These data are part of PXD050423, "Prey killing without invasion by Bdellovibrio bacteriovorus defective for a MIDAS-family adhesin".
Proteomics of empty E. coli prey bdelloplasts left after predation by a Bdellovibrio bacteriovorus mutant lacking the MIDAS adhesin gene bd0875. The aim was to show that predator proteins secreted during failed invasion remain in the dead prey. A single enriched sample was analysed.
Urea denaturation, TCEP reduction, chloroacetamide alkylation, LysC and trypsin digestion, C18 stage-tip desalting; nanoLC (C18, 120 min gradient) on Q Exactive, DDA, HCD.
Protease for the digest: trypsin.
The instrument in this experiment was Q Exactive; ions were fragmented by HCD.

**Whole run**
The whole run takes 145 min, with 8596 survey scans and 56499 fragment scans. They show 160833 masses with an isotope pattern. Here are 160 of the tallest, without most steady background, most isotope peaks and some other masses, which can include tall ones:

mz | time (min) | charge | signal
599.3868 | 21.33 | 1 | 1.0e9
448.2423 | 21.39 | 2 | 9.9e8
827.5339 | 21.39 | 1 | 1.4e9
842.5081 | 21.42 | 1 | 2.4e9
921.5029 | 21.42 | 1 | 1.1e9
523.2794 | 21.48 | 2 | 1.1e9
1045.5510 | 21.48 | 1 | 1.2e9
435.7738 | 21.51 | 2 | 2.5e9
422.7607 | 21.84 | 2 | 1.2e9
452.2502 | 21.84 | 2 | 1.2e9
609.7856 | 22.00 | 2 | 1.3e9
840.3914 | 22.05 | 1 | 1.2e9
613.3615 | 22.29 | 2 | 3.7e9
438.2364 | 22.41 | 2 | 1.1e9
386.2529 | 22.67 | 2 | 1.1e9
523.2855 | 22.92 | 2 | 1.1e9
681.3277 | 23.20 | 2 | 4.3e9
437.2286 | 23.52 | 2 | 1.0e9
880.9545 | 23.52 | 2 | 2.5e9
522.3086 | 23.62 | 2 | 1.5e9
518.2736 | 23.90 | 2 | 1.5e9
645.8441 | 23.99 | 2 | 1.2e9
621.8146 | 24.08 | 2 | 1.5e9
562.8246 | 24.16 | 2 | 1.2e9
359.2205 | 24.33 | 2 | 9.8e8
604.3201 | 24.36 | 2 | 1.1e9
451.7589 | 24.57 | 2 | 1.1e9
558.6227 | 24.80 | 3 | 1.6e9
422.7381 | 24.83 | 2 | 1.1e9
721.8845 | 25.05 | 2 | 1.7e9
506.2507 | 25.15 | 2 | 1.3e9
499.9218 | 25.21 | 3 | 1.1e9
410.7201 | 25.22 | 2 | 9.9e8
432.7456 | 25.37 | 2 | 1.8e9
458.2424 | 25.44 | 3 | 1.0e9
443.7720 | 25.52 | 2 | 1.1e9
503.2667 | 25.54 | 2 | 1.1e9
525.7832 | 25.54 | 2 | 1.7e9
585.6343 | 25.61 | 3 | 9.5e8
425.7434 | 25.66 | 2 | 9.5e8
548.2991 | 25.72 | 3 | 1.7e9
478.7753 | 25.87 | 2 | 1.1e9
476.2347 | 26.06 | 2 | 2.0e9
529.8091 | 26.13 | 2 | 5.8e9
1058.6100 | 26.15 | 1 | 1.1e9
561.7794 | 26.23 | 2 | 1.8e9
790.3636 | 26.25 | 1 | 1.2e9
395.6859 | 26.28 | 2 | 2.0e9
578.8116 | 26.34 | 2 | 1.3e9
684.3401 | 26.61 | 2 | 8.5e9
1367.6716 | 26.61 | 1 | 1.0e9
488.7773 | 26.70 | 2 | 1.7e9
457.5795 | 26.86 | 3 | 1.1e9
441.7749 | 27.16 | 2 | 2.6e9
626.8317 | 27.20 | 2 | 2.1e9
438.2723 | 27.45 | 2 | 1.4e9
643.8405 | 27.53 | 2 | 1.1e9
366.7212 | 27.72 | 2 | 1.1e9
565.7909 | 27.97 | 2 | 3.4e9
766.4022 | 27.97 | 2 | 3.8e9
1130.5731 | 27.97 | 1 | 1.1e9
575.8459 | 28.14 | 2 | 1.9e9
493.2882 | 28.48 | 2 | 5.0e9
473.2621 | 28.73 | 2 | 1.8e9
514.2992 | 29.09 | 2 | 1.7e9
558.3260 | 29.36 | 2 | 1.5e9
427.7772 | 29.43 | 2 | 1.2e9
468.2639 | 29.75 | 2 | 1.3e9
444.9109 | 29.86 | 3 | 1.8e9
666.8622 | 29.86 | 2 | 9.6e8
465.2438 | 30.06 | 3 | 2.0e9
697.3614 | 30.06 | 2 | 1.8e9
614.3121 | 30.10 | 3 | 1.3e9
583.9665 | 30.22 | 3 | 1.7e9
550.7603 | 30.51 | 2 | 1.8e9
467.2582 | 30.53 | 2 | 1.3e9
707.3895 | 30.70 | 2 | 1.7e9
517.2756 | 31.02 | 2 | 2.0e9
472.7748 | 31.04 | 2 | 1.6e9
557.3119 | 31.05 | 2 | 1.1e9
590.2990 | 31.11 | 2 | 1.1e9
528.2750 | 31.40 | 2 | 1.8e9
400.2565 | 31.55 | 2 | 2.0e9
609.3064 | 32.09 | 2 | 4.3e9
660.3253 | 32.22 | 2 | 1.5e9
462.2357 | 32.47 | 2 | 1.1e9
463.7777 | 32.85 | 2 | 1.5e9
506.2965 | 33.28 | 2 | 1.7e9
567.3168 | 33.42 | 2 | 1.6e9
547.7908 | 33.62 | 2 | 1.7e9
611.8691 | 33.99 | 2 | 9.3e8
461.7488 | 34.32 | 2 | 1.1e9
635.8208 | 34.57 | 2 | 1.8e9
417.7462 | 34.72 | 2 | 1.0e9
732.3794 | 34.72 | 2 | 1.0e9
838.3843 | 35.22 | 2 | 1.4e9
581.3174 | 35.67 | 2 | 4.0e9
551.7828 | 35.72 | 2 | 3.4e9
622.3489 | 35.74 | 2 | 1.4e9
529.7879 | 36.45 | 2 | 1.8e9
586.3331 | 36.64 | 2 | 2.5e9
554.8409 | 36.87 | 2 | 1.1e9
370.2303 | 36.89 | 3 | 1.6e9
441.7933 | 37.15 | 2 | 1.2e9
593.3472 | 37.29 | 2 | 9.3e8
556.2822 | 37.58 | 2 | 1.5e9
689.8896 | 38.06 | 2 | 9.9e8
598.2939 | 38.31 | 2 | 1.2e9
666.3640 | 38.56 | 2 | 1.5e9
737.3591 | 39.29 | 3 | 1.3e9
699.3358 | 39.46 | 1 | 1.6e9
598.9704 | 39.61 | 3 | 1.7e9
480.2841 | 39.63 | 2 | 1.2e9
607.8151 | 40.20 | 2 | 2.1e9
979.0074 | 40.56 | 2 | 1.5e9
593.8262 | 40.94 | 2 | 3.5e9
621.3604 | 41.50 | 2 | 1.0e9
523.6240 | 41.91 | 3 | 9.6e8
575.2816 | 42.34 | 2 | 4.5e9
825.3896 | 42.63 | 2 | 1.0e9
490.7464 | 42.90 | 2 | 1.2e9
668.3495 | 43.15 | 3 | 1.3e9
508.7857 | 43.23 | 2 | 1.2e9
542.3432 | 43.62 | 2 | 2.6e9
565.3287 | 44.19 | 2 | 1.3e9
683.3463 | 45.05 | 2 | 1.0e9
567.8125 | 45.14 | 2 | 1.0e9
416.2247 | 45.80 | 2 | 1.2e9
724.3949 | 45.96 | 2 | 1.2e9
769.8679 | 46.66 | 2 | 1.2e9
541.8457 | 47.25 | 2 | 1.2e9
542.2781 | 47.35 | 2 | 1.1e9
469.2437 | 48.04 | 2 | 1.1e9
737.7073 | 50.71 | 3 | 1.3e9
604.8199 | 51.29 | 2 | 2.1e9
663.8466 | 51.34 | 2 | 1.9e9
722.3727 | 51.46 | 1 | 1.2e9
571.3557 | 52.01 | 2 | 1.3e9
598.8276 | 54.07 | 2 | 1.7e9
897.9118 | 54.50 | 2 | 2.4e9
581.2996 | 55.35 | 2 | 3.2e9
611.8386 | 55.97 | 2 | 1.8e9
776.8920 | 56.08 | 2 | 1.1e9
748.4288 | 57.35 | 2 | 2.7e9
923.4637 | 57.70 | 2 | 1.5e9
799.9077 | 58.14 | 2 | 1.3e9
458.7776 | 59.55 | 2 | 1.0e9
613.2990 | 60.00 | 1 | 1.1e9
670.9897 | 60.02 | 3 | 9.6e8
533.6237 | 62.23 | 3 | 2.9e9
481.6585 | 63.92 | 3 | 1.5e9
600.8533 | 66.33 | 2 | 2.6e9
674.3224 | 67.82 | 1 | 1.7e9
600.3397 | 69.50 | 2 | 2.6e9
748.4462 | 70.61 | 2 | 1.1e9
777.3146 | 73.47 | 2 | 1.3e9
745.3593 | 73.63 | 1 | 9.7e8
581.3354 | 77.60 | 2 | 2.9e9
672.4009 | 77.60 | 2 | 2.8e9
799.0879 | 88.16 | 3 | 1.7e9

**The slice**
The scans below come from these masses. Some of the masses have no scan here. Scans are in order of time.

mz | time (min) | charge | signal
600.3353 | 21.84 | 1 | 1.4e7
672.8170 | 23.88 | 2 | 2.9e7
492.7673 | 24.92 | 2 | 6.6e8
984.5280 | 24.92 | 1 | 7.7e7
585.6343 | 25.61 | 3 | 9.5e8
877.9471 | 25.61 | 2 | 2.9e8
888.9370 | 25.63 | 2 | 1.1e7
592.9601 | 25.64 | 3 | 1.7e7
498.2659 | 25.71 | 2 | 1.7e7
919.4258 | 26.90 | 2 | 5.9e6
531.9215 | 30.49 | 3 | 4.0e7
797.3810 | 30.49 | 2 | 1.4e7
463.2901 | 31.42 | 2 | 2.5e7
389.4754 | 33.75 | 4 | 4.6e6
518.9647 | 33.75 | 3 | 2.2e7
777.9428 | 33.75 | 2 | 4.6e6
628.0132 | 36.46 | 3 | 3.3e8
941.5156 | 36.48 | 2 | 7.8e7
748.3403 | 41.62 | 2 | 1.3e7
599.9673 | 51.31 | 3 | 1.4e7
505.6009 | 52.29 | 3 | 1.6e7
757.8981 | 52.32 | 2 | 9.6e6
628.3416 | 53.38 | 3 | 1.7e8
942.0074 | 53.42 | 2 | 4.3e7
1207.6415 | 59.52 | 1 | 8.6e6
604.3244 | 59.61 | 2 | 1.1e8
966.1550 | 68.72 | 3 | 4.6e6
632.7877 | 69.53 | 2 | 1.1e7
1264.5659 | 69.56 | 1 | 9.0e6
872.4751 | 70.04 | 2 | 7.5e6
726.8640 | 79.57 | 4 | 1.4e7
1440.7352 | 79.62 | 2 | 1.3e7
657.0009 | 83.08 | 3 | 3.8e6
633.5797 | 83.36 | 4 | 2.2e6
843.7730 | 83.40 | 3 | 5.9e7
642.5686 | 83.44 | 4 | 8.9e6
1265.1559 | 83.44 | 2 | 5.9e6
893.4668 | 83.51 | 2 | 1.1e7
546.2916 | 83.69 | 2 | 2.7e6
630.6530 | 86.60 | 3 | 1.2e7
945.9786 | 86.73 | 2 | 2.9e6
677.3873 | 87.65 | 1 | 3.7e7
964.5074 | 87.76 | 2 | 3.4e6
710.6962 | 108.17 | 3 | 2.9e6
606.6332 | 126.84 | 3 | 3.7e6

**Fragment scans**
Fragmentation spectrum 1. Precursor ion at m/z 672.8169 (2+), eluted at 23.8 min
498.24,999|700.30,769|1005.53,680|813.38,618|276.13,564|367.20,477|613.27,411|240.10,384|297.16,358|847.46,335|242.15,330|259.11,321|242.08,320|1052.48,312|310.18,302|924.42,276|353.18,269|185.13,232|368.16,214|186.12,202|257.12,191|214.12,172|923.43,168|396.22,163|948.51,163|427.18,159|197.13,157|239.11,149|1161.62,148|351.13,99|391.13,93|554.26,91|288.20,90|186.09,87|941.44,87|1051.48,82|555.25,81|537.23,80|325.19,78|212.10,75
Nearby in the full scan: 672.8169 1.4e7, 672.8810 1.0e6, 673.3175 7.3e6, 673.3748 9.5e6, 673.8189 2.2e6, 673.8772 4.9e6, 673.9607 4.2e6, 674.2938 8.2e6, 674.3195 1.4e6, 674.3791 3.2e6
Labelled peaks: 242.15 internal QL; 257.12 internal QQ; 259.11 b2-NH3+; 276.13 b2+; 310.18 y2+; 367.20 y3+; 391.13 internal SDMG; 498.24 y4+; 613.27 y5+; 700.30 y6+; 813.38 y7+; 923.43 y8-H2O+; 924.42 y8-NH3+; 941.44 y8+; 1051.48 y9-H2O+; 1052.48 y9-NH3+
Shortlist:
1. FQQQLSDMGYK [0.99]

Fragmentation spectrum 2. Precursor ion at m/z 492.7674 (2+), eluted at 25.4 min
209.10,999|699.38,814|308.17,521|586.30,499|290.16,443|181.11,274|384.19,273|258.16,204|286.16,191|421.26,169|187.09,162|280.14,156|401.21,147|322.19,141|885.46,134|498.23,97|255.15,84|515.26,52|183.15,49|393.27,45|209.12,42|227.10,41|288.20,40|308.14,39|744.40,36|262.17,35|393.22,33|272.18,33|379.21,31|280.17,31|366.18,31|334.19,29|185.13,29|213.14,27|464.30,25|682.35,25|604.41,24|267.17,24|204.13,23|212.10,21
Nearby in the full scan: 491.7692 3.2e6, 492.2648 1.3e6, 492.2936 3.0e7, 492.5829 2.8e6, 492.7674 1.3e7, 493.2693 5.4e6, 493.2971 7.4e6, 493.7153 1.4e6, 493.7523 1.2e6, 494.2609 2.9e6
Labelled peaks: 185.13 internal LA; 212.10 internal NP; 227.10 internal PE; 258.16 a2+; 286.16 b2+; 384.19 y3-NH3+; 401.21 y3+; 498.23 y4-NH3+; 515.26 y4+; 586.30 y5+; 682.35 y6-NH3+; 699.38 y6+; 885.46 y7+
Shortlist:
1. VWLANPER [0.99]

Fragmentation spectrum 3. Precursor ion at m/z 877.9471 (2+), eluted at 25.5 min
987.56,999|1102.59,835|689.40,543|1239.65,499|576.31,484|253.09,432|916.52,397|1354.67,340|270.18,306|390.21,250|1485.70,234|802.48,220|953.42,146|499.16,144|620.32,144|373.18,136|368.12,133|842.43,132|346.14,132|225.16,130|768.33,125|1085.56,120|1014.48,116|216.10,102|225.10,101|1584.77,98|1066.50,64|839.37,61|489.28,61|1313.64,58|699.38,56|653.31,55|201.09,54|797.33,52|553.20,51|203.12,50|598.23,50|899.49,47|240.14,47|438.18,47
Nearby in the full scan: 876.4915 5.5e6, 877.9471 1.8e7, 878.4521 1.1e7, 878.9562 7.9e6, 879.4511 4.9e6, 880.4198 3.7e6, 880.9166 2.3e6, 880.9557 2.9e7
Labelled peaks: 216.10 internal SQ; 225.10 internal DH-CO; 253.09 internal DH; 270.18 b3+; 346.14 internal VMD; 368.12 internal DHD; 373.18 y3-NH3+; 390.21 y3+; 438.18 internal HDAN; 489.28 y4+; 499.16 internal MDHD; 576.31 y5+; 620.32 y11++; 653.31 b6+; 689.40 y6+; 768.33 b7+; 802.48 y7+; 839.37 b8+; 842.43 y15++; 899.49 y8-NH3+; 916.52 y8+; 953.42 b9+; 987.56 y9+; 1066.50 b10+; 1085.56 y10-NH3+; 1102.59 y10+; 1239.65 y11+; 1354.67 y12+; 1485.70 y13+; 1584.77 y14+
Shortlist:
1. AVVMDHDANIISVSQR [0.99]

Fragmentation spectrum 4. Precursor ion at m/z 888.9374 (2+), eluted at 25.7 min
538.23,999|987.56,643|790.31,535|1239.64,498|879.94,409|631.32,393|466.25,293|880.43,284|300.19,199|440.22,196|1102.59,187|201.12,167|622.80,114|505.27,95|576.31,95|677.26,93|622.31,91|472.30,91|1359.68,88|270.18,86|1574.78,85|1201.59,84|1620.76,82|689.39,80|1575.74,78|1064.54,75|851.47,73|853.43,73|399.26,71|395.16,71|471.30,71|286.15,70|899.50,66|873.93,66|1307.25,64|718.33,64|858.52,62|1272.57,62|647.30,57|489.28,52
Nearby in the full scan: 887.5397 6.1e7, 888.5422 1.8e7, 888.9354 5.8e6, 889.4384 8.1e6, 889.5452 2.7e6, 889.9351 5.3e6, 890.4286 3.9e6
Against scan 3, this peptide measures about 21.98 Da heavier. Recurring here: scan 3's b3+, y4+, y5+, y6+, y9+, y10+ and y11+. Moved by the same mass, divided by the ion's charge: scan 3's b7+ to 790.31, y15++ to 853.43.
Labelled peaks: 201.12 internal IS; 270.18 b3+; 286.15 y2-NH3+; 300.19 internal ISV; 489.28 y4+; 538.23 b5+; 576.31 y5+; 689.39 y6+; 790.31 b7+; 853.43 y15++; 879.94 precursor-H2O++; 880.43 precursor-NH3++; 899.50 y8-NH3+; 987.56 y9+; 1102.59 y10+; 1239.64 y11+
Shortlist:
1. AVVMDHDANIISVSQR with a sodium ion in place of a proton (+21.982 Da) (unlocalised) [0.90]

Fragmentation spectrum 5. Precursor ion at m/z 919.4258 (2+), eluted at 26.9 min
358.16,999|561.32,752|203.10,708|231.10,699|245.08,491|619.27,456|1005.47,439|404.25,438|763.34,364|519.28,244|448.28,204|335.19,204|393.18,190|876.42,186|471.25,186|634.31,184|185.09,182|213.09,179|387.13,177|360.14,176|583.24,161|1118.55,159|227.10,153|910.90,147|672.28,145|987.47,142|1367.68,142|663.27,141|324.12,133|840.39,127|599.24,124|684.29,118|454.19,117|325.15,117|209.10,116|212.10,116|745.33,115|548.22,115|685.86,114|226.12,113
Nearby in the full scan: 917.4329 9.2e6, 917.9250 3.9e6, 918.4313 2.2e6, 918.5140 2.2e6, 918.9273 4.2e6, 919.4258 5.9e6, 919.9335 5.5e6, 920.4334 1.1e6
Labelled peaks: 203.10 a2+; 213.09 b2-H2O+; 231.10 b2+; 245.08 internal ED; 358.16 internal IED; 360.14 b3+; 404.25 y4+; 519.28 y5+; 634.31 y6+; 745.33 y7-H2O+; 763.34 y7+; 876.42 y8+; 910.90 precursor-NH3++; 987.47 y9-H2O+; 1005.47 y9+; 1118.55 y10+
Shortlist:
1. TEETGTTIEIEDDGTVK [0.90]

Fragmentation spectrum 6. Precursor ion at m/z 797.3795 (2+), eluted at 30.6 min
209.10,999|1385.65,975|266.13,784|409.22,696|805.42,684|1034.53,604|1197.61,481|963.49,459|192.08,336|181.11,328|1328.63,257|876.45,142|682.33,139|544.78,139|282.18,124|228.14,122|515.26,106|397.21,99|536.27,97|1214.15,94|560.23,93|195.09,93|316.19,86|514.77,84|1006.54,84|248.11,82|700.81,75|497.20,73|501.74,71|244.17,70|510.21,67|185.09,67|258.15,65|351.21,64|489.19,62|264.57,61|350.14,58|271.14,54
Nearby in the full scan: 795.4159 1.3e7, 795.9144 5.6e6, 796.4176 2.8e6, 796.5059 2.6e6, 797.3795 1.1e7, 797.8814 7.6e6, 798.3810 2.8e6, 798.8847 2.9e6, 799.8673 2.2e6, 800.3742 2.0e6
Labelled peaks: 181.11 a2+; 195.09 internal HG; 209.10 b2+; 248.11 b3-H2O+; 266.13 b3+; 282.18 internal PAL; 350.14 internal DFS; 397.21 internal PALD; 409.22 y3+; 489.19 internal HGMY; 560.23 b5+; 805.42 y7+; 876.45 y8+; 963.49 y9+; 1034.53 y10+; 1197.61 y11+; 1328.63 y12+; 1385.65 y13+
Shortlist:
1. AHGMYASAPALDFSR [0.99]

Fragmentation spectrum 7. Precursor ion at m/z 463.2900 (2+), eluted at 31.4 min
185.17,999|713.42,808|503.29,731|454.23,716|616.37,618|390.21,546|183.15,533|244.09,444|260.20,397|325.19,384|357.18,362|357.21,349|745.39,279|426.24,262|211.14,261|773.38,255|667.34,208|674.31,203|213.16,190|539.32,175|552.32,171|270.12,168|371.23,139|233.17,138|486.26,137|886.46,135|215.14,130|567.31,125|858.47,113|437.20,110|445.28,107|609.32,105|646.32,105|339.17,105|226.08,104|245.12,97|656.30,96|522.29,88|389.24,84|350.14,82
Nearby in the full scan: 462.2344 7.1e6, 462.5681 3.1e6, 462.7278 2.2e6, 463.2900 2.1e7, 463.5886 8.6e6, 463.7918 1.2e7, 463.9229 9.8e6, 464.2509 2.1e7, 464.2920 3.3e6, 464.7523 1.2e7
Labelled peaks: 183.15 internal LP-CO; 185.17 a2+; 211.14 internal LP; 213.16 b2+; 226.08 internal NE-H2O; 244.09 internal NE; 260.20 y2+; 325.19 internal PLN; 339.17 internal LNE-H2O; 357.18 internal LNE; 357.21 y6++; 371.23 y3-H2O+; 389.24 y3+; 454.23 internal PLNE; 486.26 y4-NH3+; 503.29 y4+; 567.31 internal PLNEL; 616.37 y5+; 713.42 y6+
Shortlist:
1. VLPLNELK [0.99]
Looks chimeric with: DDRVTSVLIGASR, 3+, precursor 463.59. Ions: 390.21 y4+; 674.31 b6+; 773.38 b7+; 886.46 b8+

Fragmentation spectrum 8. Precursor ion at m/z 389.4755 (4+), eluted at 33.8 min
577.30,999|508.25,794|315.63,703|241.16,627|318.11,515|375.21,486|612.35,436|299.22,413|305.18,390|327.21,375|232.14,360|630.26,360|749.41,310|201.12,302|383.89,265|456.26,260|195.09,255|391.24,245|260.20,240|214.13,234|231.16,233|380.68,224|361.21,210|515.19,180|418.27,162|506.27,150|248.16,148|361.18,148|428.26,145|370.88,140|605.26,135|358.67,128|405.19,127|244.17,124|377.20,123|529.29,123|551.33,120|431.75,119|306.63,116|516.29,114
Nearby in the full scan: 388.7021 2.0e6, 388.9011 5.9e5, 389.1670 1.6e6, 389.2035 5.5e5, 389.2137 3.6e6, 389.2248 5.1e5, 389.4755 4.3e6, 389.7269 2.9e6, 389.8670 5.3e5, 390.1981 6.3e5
Labelled peaks: 201.12 y4-NH3++; 214.13 b2+; 248.16 y2+; 299.22 a3+; 305.18 y3+; 327.21 b3+; 375.21 b7++; 418.27 y4+; 428.26 a4+; 431.75 b8++; 456.26 b4+; 612.35 b6+; 749.41 b7+
Shortlist:
1. RGIEVGHIFQLGTK [0.99]

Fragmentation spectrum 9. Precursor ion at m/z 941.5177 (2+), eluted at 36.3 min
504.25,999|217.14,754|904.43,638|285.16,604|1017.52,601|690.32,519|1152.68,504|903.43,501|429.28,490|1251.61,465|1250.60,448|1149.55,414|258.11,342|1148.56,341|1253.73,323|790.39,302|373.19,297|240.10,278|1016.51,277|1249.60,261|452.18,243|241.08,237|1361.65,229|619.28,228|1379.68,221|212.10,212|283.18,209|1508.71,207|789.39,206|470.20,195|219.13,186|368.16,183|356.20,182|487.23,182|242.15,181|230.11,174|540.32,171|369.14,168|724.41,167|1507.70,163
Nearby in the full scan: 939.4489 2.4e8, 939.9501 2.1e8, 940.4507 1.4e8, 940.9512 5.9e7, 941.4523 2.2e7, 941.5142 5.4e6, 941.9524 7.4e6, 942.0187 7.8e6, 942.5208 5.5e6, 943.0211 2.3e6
Labelled peaks: 285.16 b3+; 356.20 b4+; 429.28 y4+; 540.32 y5-NH3+; 1152.68 y11+; 1253.73 y12+
Shortlist:
1. NGLAC[Carbamidomethyl]ITPISALNQPGKK [0.90]

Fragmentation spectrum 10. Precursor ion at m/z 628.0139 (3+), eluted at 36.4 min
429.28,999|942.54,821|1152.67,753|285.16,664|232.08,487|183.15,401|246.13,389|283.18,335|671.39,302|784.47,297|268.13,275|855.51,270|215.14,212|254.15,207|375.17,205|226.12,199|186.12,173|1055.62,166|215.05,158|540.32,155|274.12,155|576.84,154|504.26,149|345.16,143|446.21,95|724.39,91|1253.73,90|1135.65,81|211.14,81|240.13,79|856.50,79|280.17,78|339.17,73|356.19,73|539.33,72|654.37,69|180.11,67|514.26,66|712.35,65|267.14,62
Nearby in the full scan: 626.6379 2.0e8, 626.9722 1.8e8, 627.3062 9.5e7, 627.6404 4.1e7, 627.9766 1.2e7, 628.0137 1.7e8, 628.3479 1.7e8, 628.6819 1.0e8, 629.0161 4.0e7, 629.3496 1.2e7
The same neutral mass as scan 9, at another charge and at about the same time. The peaks in common include scan 9's b3+, b4+, y4+, y11+ and y12+.
Labelled peaks: 183.15 internal PI-CO; 186.12 internal GK; 211.14 internal PI; 215.14 internal IT; 226.12 internal QP; 232.08 internal AC[Carbamidomethyl]; 246.13 internal C[Carbamidomethyl]I-CO; 267.14 b3-H2O+; 268.13 b3-NH3+; 274.12 internal C[Carbamidomethyl]I; 283.18 internal PGK; 285.16 b3+; 339.17 b4-NH3+; 345.16 internal LAC[Carbamidomethyl]; 356.19 b4+; 375.17 internal C[Carbamidomethyl]IT; 429.28 y4+; 446.21 internal AC[Carbamidomethyl]IT; 540.32 y5-NH3+; 576.84 y11++; 654.37 y6-NH3+; 671.39 y6+; 712.35 b7-H2O+; 784.47 y7+; 855.51 y8+; 942.54 y9+; 1055.62 y10+; 1135.65 y11-NH3+; 1152.67 y11+; 1253.73 y12+
Shortlist:
1. NGLAC[Carbamidomethyl]ITPISALNQPGKK [0.99]

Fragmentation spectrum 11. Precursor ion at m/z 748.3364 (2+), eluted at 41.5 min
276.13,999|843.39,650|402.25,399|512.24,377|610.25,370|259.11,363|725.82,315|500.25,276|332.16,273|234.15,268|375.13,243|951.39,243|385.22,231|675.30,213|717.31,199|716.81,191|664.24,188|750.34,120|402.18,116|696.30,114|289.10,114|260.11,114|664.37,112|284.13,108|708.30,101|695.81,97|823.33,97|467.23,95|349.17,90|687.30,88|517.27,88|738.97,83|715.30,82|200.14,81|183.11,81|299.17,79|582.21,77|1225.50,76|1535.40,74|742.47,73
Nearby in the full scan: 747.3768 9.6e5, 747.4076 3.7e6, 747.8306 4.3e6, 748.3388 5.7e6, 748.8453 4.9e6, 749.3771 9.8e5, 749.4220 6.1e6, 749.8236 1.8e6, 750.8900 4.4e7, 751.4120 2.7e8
Labelled peaks: 234.15 y2+; 259.11 b2-NH3+; 276.13 b2+; 284.13 internal DPA; 332.16 internal PAY; 349.17 y3+; 512.24 y4+; 610.25 internal PAYYD; 675.30 y5+; 750.34 b6+; 843.39 y7+
Shortlist:
1. FQVYDPAYYDSK [0.90]

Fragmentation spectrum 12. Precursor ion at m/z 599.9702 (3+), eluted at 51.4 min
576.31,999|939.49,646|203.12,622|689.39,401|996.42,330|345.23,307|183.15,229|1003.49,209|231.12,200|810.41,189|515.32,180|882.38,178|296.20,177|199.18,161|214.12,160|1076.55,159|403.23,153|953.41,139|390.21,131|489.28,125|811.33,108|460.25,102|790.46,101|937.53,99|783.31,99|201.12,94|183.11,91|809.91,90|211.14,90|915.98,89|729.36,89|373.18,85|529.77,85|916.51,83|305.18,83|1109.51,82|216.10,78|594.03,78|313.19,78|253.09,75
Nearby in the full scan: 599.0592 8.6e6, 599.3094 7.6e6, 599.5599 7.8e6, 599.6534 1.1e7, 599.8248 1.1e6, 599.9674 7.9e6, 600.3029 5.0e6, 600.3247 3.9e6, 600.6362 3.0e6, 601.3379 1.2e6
Against scan 3, this peptide measures about 43.01 Da heavier. Shared peaks include that scan's y3+, y4+, y5+ and y6+. Shifted by that mass: that scan's b3+ to 313.19, b8+ to 882.38, b9+ to 996.42, b10+ to 1109.51.
Labelled peaks: 214.12 b2+; 313.19 b3+; 373.18 y3-NH3+; 390.21 y3+; 489.28 y4+; 576.31 y5+; 689.39 y6+; 882.38 b8+; 996.42 b9+; 1109.51 b10+
Shortlist:
1. [Carbamyl]-AVVMDHDANIISVSQR [0.80]

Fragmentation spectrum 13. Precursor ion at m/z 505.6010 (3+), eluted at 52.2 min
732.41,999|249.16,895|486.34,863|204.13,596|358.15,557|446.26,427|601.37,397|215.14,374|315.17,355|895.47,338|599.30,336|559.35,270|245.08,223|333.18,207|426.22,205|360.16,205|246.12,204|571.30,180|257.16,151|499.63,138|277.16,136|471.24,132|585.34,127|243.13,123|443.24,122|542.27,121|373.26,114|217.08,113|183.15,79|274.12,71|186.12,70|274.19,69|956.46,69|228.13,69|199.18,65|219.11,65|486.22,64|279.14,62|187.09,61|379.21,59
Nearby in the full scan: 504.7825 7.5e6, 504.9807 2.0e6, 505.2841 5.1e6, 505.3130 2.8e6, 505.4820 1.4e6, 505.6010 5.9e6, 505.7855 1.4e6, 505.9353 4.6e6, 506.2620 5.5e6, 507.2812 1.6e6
Labelled peaks: 186.12 y2-H2O+; 204.13 y2+; 315.17 y3-H2O+; 333.18 y3+; 358.15 b3+; 379.21 internal GHIA; 443.24 a4+; 446.26 y4+; 471.24 b4+; 542.27 b5+; 559.35 y5+; 571.30 a6+; 599.30 b6+; 956.46 b9+
Shortlist:
1. YGHIAGIDEILEGK [0.99]

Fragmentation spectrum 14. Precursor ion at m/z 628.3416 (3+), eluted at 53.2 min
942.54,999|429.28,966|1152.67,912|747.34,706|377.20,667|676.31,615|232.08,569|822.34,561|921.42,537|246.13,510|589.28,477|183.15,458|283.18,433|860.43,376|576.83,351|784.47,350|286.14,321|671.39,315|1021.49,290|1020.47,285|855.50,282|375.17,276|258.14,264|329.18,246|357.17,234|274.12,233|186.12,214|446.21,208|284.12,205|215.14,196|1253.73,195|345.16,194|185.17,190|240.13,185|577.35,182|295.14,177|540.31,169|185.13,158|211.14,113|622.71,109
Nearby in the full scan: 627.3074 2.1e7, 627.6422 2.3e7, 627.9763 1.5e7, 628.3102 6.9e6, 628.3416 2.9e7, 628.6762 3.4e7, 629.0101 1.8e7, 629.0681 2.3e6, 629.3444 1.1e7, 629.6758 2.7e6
Relative to scan 9, this peptide measures about 0.98 Da heavier. Recurring here: that scan's y4+, y11+ and y12+. Moved by the same mass: scan 9's b3+ to 286.14.
Labelled peaks: 258.14 a3+; 283.18 internal PGK; 286.14 b3+; 345.16 internal LAC[Carbamidomethyl]; 375.17 internal C[Carbamidomethyl]IT; 429.28 y4+; 446.21 internal AC[Carbamidomethyl]IT; 540.31 y5-NH3+; 576.83 y11++; 671.39 y6+; 784.47 y7+; 855.50 y8+; 860.43 b17-NH3++; 942.54 y9+; 1152.67 y11+; 1253.73 y12+
Shortlist:
1. N[Deamidated]GLAC[Carbamidomethyl]ITPISALNQPGKK [0.85]

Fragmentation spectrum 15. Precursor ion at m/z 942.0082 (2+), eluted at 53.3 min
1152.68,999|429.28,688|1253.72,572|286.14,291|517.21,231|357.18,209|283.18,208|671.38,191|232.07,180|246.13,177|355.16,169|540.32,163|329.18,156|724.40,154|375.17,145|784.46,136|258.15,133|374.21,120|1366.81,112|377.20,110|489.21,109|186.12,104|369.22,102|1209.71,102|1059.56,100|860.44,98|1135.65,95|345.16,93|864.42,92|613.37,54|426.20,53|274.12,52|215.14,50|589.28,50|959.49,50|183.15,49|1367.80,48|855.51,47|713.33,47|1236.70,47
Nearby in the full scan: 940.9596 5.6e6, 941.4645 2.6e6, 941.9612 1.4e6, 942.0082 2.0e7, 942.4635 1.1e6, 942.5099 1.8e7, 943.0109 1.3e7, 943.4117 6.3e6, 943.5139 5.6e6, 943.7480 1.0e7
Same neutral mass as scan 14, at another charge and at about the same time. Recurring here: that scan's b3+, y4+, y6+, y7+, y8+, y11+ and y12+.
Labelled peaks: 186.12 internal GK; 215.14 internal IT; 232.07 internal AC[Carbamidomethyl]; 246.13 internal C[Carbamidomethyl]I-CO; 258.15 a3+; 274.12 internal C[Carbamidomethyl]I; 283.18 internal PGK; 286.14 b3+; 329.18 a4+; 345.16 internal LAC[Carbamidomethyl]; 357.18 b4+; 369.22 internal PISA; 375.17 internal C[Carbamidomethyl]IT; 429.28 y4+; 489.21 a5+; 517.21 b5+; 540.32 y5-NH3+; 671.38 y6+; 713.33 b7-H2O+; 784.46 y7+; 855.51 y8+; 860.44 b17-NH3++; 1135.65 y11-NH3+; 1152.68 y11+; 1236.70 y12-NH3+; 1253.72 y12+; 1366.81 y13+
Shortlist:
1. N[Deamidated]GLAC[Carbamidomethyl]ITPISALNQPGKK [0.95]

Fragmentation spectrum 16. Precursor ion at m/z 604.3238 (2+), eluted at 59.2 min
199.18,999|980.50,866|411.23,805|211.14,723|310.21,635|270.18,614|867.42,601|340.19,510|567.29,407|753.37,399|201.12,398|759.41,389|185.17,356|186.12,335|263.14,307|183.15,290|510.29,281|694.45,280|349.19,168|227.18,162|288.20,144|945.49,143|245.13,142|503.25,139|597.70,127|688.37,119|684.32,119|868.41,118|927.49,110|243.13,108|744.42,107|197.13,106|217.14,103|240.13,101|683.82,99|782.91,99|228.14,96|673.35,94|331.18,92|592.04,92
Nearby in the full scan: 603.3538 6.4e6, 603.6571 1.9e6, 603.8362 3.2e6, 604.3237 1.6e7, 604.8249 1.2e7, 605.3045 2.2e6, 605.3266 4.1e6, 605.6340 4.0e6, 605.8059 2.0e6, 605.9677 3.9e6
Labelled peaks: 186.12 b2+; 245.13 y2-H2O+; 263.14 y2+; 331.18 b3-H2O+; 349.19 b3+; 688.37 b6+; 759.41 b7+; 927.49 b9-H2O+; 945.49 b9+
Shortlist:
1. GKYPLEAVSIM [0.99]

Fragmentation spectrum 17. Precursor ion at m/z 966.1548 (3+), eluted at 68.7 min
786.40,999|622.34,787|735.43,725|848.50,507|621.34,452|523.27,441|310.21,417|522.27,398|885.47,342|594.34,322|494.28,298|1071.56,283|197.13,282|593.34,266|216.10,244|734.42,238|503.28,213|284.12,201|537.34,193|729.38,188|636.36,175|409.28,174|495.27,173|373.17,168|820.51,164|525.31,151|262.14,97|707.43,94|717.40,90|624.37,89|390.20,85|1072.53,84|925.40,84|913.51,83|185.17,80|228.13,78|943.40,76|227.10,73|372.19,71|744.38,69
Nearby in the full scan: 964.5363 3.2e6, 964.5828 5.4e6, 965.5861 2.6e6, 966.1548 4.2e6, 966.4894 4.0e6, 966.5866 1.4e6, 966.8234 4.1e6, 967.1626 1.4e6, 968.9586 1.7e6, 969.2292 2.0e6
Labelled peaks: 216.10 b2+; 262.14 y2+; 284.12 internal GPE; 310.21 internal PVL; 372.19 y3-H2O+; 373.17 y3-NH3+; 390.20 y3+; 409.28 internal PVLV; 503.28 y4+; 525.31 b5+; 537.34 internal PVLVQ; 624.37 b6+; 729.38 y6+; 734.42 b7-H2O+; 786.40 y7+; 885.47 y8+; 1071.56 y9+
Shortlist:
1. SQPVLVQPGQTGAM[Oxidation]NSTLWVGPEIQDK [0.90]

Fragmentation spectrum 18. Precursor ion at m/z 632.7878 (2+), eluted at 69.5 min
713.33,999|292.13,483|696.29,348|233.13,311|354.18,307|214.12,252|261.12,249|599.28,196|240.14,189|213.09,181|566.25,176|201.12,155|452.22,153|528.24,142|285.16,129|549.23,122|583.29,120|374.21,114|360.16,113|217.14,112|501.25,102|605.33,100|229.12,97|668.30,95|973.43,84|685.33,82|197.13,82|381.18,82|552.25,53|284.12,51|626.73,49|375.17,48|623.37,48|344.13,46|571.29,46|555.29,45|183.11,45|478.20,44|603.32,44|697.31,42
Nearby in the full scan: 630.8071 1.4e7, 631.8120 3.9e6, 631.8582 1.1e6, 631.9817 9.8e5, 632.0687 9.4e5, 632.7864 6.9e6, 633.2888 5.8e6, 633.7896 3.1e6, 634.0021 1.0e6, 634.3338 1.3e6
Labelled peaks: 213.09 internal PD; 217.14 a2+; 233.13 internal PY-CO; 240.14 internal PAA; 261.12 internal PY; 284.12 internal DPA; 292.13 y2+; 354.18 internal PAAN; 360.16 b3+; 374.21 internal PYL; 375.17 internal NPY; 381.18 internal PDPA; 528.24 b5+; 552.25 y4+; 566.25 internal PDPAAN; 571.29 a6+; 599.28 b6+; 685.33 a7+; 696.29 b7-NH3+; 713.33 b7+
Shortlist:
1. FPDPAANPYLC[Carbamidomethyl] [0.98]

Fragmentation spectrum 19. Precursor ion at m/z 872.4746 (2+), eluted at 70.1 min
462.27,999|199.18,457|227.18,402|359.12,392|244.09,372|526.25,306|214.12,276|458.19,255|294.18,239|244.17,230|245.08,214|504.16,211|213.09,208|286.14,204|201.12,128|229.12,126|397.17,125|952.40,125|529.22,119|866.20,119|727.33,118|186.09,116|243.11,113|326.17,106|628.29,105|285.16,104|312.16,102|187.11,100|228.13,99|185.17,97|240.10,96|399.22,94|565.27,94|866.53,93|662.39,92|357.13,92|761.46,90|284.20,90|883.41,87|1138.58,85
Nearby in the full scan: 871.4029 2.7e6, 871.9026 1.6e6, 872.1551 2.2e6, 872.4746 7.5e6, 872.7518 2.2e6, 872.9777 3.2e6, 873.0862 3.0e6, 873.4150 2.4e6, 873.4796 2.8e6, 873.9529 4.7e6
Labelled peaks: 228.13 b2+; 458.19 b4+; 462.27 y4+; 662.39 y6+
Shortlist:
1. LNDDKPVIWTVSVTR picked at isotope +1 [0.30]

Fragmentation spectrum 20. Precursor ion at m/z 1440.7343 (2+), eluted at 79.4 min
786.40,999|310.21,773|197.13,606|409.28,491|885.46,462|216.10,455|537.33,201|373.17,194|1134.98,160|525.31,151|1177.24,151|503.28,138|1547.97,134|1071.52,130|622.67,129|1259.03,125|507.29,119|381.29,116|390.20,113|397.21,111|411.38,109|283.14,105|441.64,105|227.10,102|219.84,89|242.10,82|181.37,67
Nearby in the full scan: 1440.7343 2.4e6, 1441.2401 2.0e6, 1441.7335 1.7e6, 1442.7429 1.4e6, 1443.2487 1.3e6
Against scan 17, this peptide measures about 15.99 Da lighter. Shared peaks include that scan's b2+, b5+, y3+, y4+, y7+ and y8+.
Labelled peaks: 197.13 internal PV; 216.10 b2+; 227.10 internal PE; 283.14 internal QPG; 310.21 internal PVL; 373.17 y3-NH3+; 390.20 y3+; 409.28 internal PVLV; 503.28 y4+; 507.29 b5-H2O+; 525.31 b5+; 786.40 y7+; 885.46 y8+
Shortlist:
1. SQPVLVQPGQTGAMNSTLWVGPEIQDK [0.60]

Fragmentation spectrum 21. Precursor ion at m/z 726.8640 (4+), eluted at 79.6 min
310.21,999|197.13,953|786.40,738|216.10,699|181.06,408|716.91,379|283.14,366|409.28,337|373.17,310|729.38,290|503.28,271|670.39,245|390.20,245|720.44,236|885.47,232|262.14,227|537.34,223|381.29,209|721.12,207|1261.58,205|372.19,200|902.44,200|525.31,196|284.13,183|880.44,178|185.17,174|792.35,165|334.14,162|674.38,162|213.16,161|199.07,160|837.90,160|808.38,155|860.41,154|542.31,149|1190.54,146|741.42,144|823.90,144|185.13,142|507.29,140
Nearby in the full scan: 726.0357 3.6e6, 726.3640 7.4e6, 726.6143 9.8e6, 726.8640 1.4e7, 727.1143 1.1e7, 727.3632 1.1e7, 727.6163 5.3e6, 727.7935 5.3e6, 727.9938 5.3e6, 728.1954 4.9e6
Labelled peaks: no ion series assigned
Shortlist: unknown

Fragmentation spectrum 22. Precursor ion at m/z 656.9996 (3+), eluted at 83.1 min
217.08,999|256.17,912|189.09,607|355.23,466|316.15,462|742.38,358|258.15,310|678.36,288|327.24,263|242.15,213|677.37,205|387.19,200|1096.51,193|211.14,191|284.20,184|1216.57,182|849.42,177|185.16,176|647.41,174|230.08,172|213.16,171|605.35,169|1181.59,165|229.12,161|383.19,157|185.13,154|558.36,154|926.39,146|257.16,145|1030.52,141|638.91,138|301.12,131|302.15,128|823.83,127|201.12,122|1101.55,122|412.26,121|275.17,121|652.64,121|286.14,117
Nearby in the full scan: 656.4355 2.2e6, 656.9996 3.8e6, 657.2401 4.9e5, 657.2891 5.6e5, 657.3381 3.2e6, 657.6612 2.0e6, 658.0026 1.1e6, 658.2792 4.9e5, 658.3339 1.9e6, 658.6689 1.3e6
Labelled peaks: 189.09 a2+; 201.12 internal EV-CO; 217.08 b2+; 229.12 internal EV; 242.15 internal IQ; 257.16 y2-H2O+; 258.15 y2-NH3+; 275.17 y2+; 284.20 internal GII; 286.14 internal GID; 316.15 b3+; 355.23 internal IIQ; 383.19 internal PGID; 387.19 b4+; 412.26 internal GIIQ; 558.36 y5+; 677.37 y6-H2O+; 742.38 y14++; 1030.52 y9+; 1101.55 y10+; 1216.57 y11+
Shortlist:
1. SEVAVPGIDASTFDGIIQK with a sodium ion in place of a proton (+21.982 Da) (unlocalised) [0.90]

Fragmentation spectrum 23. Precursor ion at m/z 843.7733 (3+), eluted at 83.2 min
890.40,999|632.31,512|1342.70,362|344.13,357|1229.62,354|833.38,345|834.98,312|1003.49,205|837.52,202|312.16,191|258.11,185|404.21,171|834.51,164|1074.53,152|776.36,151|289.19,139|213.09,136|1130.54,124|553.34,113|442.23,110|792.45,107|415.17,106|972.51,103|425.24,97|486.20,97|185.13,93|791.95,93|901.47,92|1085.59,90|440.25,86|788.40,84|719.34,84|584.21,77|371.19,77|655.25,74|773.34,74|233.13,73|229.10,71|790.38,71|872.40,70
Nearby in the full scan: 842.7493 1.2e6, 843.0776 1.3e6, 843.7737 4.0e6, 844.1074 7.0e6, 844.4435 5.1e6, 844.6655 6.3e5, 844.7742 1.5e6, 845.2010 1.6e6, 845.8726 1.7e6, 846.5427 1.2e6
Labelled peaks: 185.13 internal LA; 213.09 internal PD; 229.10 internal PM; 258.11 b3+; 289.19 y3+; 312.16 internal PDV; 344.13 internal PMD; 371.19 b4+; 404.21 y4+; 415.17 internal PMDA; 425.24 internal PDVI; 440.25 internal KPDV; 442.23 b5+; 486.20 internal PMDAA; 632.31 y6+; 719.34 y7+; 773.34 b8-NH3+; 776.36 y8+; 790.38 b8+; 833.38 y9+; 872.40 y10-H2O+; 890.40 y10+; 1003.49 y11+; 1074.53 y12+; 1130.54 b11+; 1229.62 b12+; 1342.70 b13+
Shortlist:
1. GAELANSFKPDVIIALGGGSPMDAAK [0.99]

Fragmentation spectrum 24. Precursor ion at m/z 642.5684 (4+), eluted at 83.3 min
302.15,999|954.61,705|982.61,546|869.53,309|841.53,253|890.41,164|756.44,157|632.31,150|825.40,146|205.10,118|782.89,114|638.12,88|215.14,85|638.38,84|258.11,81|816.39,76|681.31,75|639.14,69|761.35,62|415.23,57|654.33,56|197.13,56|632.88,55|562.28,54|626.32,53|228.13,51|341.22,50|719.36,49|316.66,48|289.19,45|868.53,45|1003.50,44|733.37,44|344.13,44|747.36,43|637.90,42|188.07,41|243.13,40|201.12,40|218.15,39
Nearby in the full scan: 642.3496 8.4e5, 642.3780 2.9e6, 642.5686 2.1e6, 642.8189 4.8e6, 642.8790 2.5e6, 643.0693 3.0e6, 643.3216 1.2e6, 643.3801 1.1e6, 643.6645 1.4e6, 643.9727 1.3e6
Labelled peaks: 201.12 y2-NH3+; 218.15 y2+; 258.11 b3+; 289.19 y3+; 316.66 y6++; 632.31 y6+; 747.36 b14++; 782.89 b15++; 816.39 y17-H2O++; 825.40 y17++; 890.41 y10+; 1003.50 y11+
Shortlist:
1. GAELANSFKPDVIIALGGGSPMDAAK and a calcium ion in place of two protons (+37.947 Da), position not fixed by the fragments [0.40]

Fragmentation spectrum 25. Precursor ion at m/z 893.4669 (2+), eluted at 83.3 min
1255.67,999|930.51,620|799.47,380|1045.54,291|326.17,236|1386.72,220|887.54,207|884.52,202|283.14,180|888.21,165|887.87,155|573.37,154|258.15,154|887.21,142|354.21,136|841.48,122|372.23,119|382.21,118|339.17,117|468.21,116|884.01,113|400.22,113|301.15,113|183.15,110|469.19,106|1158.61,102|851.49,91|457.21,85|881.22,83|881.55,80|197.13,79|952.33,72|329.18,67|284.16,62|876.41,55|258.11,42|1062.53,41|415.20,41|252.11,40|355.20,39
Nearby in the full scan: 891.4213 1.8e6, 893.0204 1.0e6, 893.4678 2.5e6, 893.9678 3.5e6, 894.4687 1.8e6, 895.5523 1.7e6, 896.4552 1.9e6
Labelled peaks: 258.15 internal TGV; 283.14 b4-H2O+; 301.15 b4+; 326.17 internal PLD; 329.18 internal ATGV; 372.23 a5+; 382.21 b5-H2O+; 400.22 b5+; 457.21 internal MPLD; 573.37 y5+; 799.47 y7+; 930.51 y8+; 1045.54 y9+; 1158.61 y10+; 1255.67 y11+; 1386.72 y12+
Shortlist:
1. AATGVMPLDMPESVLVR [0.99]

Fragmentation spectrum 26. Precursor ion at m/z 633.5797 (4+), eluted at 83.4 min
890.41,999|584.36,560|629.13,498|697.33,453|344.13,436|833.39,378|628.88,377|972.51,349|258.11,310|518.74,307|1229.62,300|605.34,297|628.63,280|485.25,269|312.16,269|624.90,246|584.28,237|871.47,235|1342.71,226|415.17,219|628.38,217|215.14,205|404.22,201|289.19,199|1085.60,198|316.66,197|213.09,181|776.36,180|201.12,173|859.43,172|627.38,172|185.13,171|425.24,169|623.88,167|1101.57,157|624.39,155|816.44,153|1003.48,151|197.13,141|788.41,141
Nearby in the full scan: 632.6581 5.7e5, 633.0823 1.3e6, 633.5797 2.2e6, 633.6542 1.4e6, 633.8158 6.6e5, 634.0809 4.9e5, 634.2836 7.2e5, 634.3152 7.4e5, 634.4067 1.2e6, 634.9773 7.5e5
Labelled peaks: 201.12 y2-NH3+; 258.11 b3+; 289.19 y3+; 312.16 internal PDV; 316.66 y6++; 344.13 internal PMD; 404.22 y4+; 415.17 internal PMDA; 425.24 internal PDVI; 776.36 y8+; 833.39 y9+; 890.41 y10+; 1229.62 b12+; 1342.71 b13+
Shortlist:
1. GAELANSFKPDVIIALGGGSPMDAAK picked at isotope +2 [0.90]

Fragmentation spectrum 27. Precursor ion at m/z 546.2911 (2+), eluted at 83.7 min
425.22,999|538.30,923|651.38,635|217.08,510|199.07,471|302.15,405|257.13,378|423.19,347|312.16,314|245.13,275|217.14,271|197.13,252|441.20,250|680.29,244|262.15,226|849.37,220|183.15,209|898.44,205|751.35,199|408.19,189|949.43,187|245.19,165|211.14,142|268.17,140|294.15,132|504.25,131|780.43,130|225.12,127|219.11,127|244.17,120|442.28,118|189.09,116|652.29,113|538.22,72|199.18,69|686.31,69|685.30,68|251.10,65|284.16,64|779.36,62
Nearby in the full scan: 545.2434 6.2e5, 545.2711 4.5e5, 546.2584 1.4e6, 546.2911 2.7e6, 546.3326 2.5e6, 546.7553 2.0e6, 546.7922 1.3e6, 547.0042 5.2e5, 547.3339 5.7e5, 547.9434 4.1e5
Labelled peaks: 189.09 internal SE-CO; 197.13 a2+; 199.07 internal SE-H2O; 217.08 internal SE; 225.12 b2+; 251.10 internal YS; 262.15 y2+; 284.16 a3+; 294.15 b3-H2O+; 312.16 b3+; 408.19 y3-NH3+; 423.19 b4-H2O+; 425.22 y3+; 441.20 b4+; 538.30 y4+; 651.38 y5+; 780.43 y6+
Shortlist:
1. [Gln->pyro-Glu]-QLSELIYSR [0.99]

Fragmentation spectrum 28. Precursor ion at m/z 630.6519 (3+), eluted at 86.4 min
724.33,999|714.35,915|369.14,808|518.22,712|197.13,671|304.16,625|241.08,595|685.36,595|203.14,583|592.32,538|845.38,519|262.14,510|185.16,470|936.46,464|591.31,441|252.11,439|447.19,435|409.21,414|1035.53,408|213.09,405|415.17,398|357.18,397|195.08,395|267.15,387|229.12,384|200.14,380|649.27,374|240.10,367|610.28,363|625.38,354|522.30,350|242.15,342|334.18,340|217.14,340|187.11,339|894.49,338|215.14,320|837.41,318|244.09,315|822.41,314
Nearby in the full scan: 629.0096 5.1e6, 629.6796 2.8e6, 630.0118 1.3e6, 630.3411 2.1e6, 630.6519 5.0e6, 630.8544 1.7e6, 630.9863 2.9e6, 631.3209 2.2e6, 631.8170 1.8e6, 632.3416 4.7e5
Labelled peaks: 240.10 b2-H2O+; 241.08 b2-NH3+; 262.14 y2+; 334.18 y5-H2O++; 357.18 internal LEN; 369.14 b3-NH3+; 409.21 y3+; 415.17 internal NHY; 522.30 y4+; 610.28 b5-H2O+; 685.36 y5+; 724.33 b6-H2O+; 822.41 y6+; 837.41 b7-H2O+; 936.46 y7+; 1035.53 y8+
Shortlist:
1. QEQLENLVNHYLFDK [0.99]

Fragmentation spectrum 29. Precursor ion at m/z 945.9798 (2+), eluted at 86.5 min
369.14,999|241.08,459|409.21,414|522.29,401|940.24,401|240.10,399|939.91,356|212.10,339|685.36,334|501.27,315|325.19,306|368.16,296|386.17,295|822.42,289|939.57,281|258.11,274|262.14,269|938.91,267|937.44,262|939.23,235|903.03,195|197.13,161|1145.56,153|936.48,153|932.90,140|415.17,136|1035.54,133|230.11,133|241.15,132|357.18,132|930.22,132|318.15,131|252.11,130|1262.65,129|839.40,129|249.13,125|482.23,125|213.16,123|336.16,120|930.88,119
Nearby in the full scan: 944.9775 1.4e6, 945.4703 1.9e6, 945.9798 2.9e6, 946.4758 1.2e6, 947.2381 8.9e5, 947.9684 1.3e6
Labelled peaks: 213.16 internal LV; 230.11 a2+; 240.10 b2-H2O+; 241.08 b2-NH3+; 252.11 internal NH; 258.11 b2+; 262.14 y2+; 357.18 internal LEN; 368.16 b3-H2O+; 369.14 b3-NH3+; 386.17 b3+; 409.21 y3+; 415.17 internal NHY; 482.23 b4-NH3+; 522.29 y4+; 685.36 y5+; 822.42 y6+; 1035.54 y8+; 1262.65 y10+
Shortlist:
1. QEQLENLVNHYLFDK picked at isotope +1 [0.99]

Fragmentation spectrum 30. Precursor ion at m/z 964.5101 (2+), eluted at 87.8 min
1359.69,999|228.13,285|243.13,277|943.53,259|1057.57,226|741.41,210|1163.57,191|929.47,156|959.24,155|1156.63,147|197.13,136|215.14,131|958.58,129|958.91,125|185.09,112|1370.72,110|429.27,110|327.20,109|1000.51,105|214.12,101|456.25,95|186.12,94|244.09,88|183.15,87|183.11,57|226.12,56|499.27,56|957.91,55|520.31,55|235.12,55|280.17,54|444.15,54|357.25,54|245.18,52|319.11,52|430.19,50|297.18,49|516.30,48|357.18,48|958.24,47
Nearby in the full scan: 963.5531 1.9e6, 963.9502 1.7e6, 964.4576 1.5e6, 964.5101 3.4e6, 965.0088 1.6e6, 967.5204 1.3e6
Labelled peaks: 186.12 internal NV-CO; 197.13 internal VP; 214.12 internal NV; 215.14 a2+; 226.12 internal PQ; 228.13 internal IN; 243.13 b2+; 327.20 internal INV; 357.18 internal EIN; 456.25 internal EINV; 499.27 y4-NH3+; 516.30 y4+; 741.41 y6+; 929.47 y8+; 1000.51 y9+; 1163.57 y10+; 1359.69 y12+
Shortlist:
1. LEINVPVYAGMPQPIMR [0.90]

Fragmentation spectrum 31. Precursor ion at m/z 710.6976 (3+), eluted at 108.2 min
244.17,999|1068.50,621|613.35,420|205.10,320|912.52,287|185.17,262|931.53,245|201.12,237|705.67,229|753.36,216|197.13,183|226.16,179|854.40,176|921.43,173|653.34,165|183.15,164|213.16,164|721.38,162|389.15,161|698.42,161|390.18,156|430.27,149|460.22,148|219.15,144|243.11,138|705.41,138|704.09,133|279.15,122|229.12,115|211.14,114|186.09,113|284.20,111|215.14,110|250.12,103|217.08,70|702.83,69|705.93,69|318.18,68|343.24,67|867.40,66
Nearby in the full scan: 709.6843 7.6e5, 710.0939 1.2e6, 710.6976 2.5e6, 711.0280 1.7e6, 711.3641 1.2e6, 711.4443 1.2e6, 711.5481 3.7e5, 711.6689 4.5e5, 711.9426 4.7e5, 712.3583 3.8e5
Labelled peaks: 205.10 b2+; 226.16 y2-H2O+; 243.11 internal GGQ; 244.17 y2+; 343.24 y3+; 390.18 b4+; 430.27 y4+; 753.36 b7+; 854.40 b8+; 1068.50 b10+
Shortlist:
1. FGGQILDTVDIENYISVPK with a sodium ion in place of a proton (+21.982 Da) (unlocalised) [0.40]

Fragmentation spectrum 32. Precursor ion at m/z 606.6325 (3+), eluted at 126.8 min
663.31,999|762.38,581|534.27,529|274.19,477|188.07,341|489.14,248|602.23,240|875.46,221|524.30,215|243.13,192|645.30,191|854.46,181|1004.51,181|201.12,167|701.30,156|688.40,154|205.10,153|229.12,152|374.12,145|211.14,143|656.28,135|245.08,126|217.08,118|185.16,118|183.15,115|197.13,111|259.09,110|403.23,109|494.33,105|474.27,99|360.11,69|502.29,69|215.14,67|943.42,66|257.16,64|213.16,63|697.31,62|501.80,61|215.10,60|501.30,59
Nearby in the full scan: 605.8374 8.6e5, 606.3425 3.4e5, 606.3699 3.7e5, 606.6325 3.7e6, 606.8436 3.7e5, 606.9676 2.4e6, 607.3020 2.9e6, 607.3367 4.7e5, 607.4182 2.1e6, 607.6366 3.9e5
Labelled peaks: 185.16 internal LV-CO; 201.12 internal VE-CO; 213.16 internal LV; 215.10 b2+; 215.14 internal EL-CO; 217.08 internal DE-CO; 229.12 internal VE; 243.13 internal EL; 245.08 internal DE; 257.16 y2-NH3+; 259.09 internal EE; 274.19 y2+; 360.11 internal DDE; 374.12 internal DEE; 403.23 y3+; 489.14 internal DDEE; 534.27 y4+; 645.30 y5-H2O+; 663.31 y5+; 701.30 b6+; 762.38 y6+; 875.46 y7+; 943.42 b8+; 1004.51 y8+
Shortlist:
1. VDDEELLELVEMEVR [0.99]

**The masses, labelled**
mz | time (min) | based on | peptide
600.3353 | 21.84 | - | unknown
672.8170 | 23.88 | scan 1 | FQQQLSDMGYK
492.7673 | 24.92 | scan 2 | VWLANPER
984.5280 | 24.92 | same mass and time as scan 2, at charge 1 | VWLANPER
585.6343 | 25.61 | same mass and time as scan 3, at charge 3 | AVVMDHDANIISVSQR
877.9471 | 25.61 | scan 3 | AVVMDHDANIISVSQR
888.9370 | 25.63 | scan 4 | AVVMDHDANIISVSQR and a sodium ion in place of a proton (+21.982 Da), position not fixed by the fragments
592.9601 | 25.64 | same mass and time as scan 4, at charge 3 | AVVMDHDANIISVSQR + a sodium ion in place of a proton (+21.982 Da) (site open)
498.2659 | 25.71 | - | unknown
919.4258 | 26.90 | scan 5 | TEETGTTIEIEDDGTVK
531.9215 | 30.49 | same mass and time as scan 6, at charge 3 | AHGMYASAPALDFSR
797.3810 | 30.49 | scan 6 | AHGMYASAPALDFSR
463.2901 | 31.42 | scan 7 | VLPLNELK
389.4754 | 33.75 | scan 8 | RGIEVGHIFQLGTK
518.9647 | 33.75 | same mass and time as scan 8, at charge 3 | RGIEVGHIFQLGTK
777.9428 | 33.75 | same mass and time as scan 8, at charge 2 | RGIEVGHIFQLGTK
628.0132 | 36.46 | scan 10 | NGLAC[Carbamidomethyl]ITPISALNQPGKK
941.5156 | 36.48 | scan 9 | NGLAC[Carbamidomethyl]ITPISALNQPGKK
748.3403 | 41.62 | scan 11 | FQVYDPAYYDSK
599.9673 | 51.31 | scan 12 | [Carbamyl]-AVVMDHDANIISVSQR (uncertain)
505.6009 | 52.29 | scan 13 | YGHIAGIDEILEGK
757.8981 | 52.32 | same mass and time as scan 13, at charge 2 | YGHIAGIDEILEGK
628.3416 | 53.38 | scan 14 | N[Deamidated]GLAC[Carbamidomethyl]ITPISALNQPGKK
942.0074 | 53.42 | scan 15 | N[Deamidated]GLAC[Carbamidomethyl]ITPISALNQPGKK
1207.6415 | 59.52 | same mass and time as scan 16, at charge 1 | GKYPLEAVSIM
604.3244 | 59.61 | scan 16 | GKYPLEAVSIM
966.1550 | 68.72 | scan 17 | SQPVLVQPGQTGAM[Oxidation]NSTLWVGPEIQDK
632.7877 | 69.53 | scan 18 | FPDPAANPYLC[Carbamidomethyl]
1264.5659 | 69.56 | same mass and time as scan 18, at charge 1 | FPDPAANPYLC[Carbamidomethyl]
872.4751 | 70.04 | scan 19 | LNDDKPVIWTVSVTR picked at isotope +1 (only a guess)
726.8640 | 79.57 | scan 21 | unknown
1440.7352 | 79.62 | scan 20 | SQPVLVQPGQTGAMNSTLWVGPEIQDK (uncertain)
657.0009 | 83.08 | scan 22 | SEVAVPGIDASTFDGIIQK, carrying a sodium ion in place of a proton (+21.982 Da) at an undetermined site
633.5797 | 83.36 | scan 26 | GAELANSFKPDVIIALGGGSPMDAAK picked at isotope +2
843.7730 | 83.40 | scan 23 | GAELANSFKPDVIIALGGGSPMDAAK
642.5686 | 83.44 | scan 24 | GAELANSFKPDVIIALGGGSPMDAAK with a calcium ion in place of two protons (+37.947 Da); the site is not settled (only a guess)
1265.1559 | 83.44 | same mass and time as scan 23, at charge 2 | GAELANSFKPDVIIALGGGSPMDAAK
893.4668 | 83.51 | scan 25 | AATGVMPLDMPESVLVR
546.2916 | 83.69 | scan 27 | [Gln->pyro-Glu]-QLSELIYSR
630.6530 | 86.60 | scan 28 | QEQLENLVNHYLFDK
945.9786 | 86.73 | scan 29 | QEQLENLVNHYLFDK picked at isotope +1
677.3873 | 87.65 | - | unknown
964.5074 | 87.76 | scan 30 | LEINVPVYAGMPQPIMR
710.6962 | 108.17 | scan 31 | FGGQILDTVDIENYISVPK with a sodium ion in place of a proton (+21.982 Da) (unlocalised) (only a guess)
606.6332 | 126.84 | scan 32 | VDDEELLELVEMEVR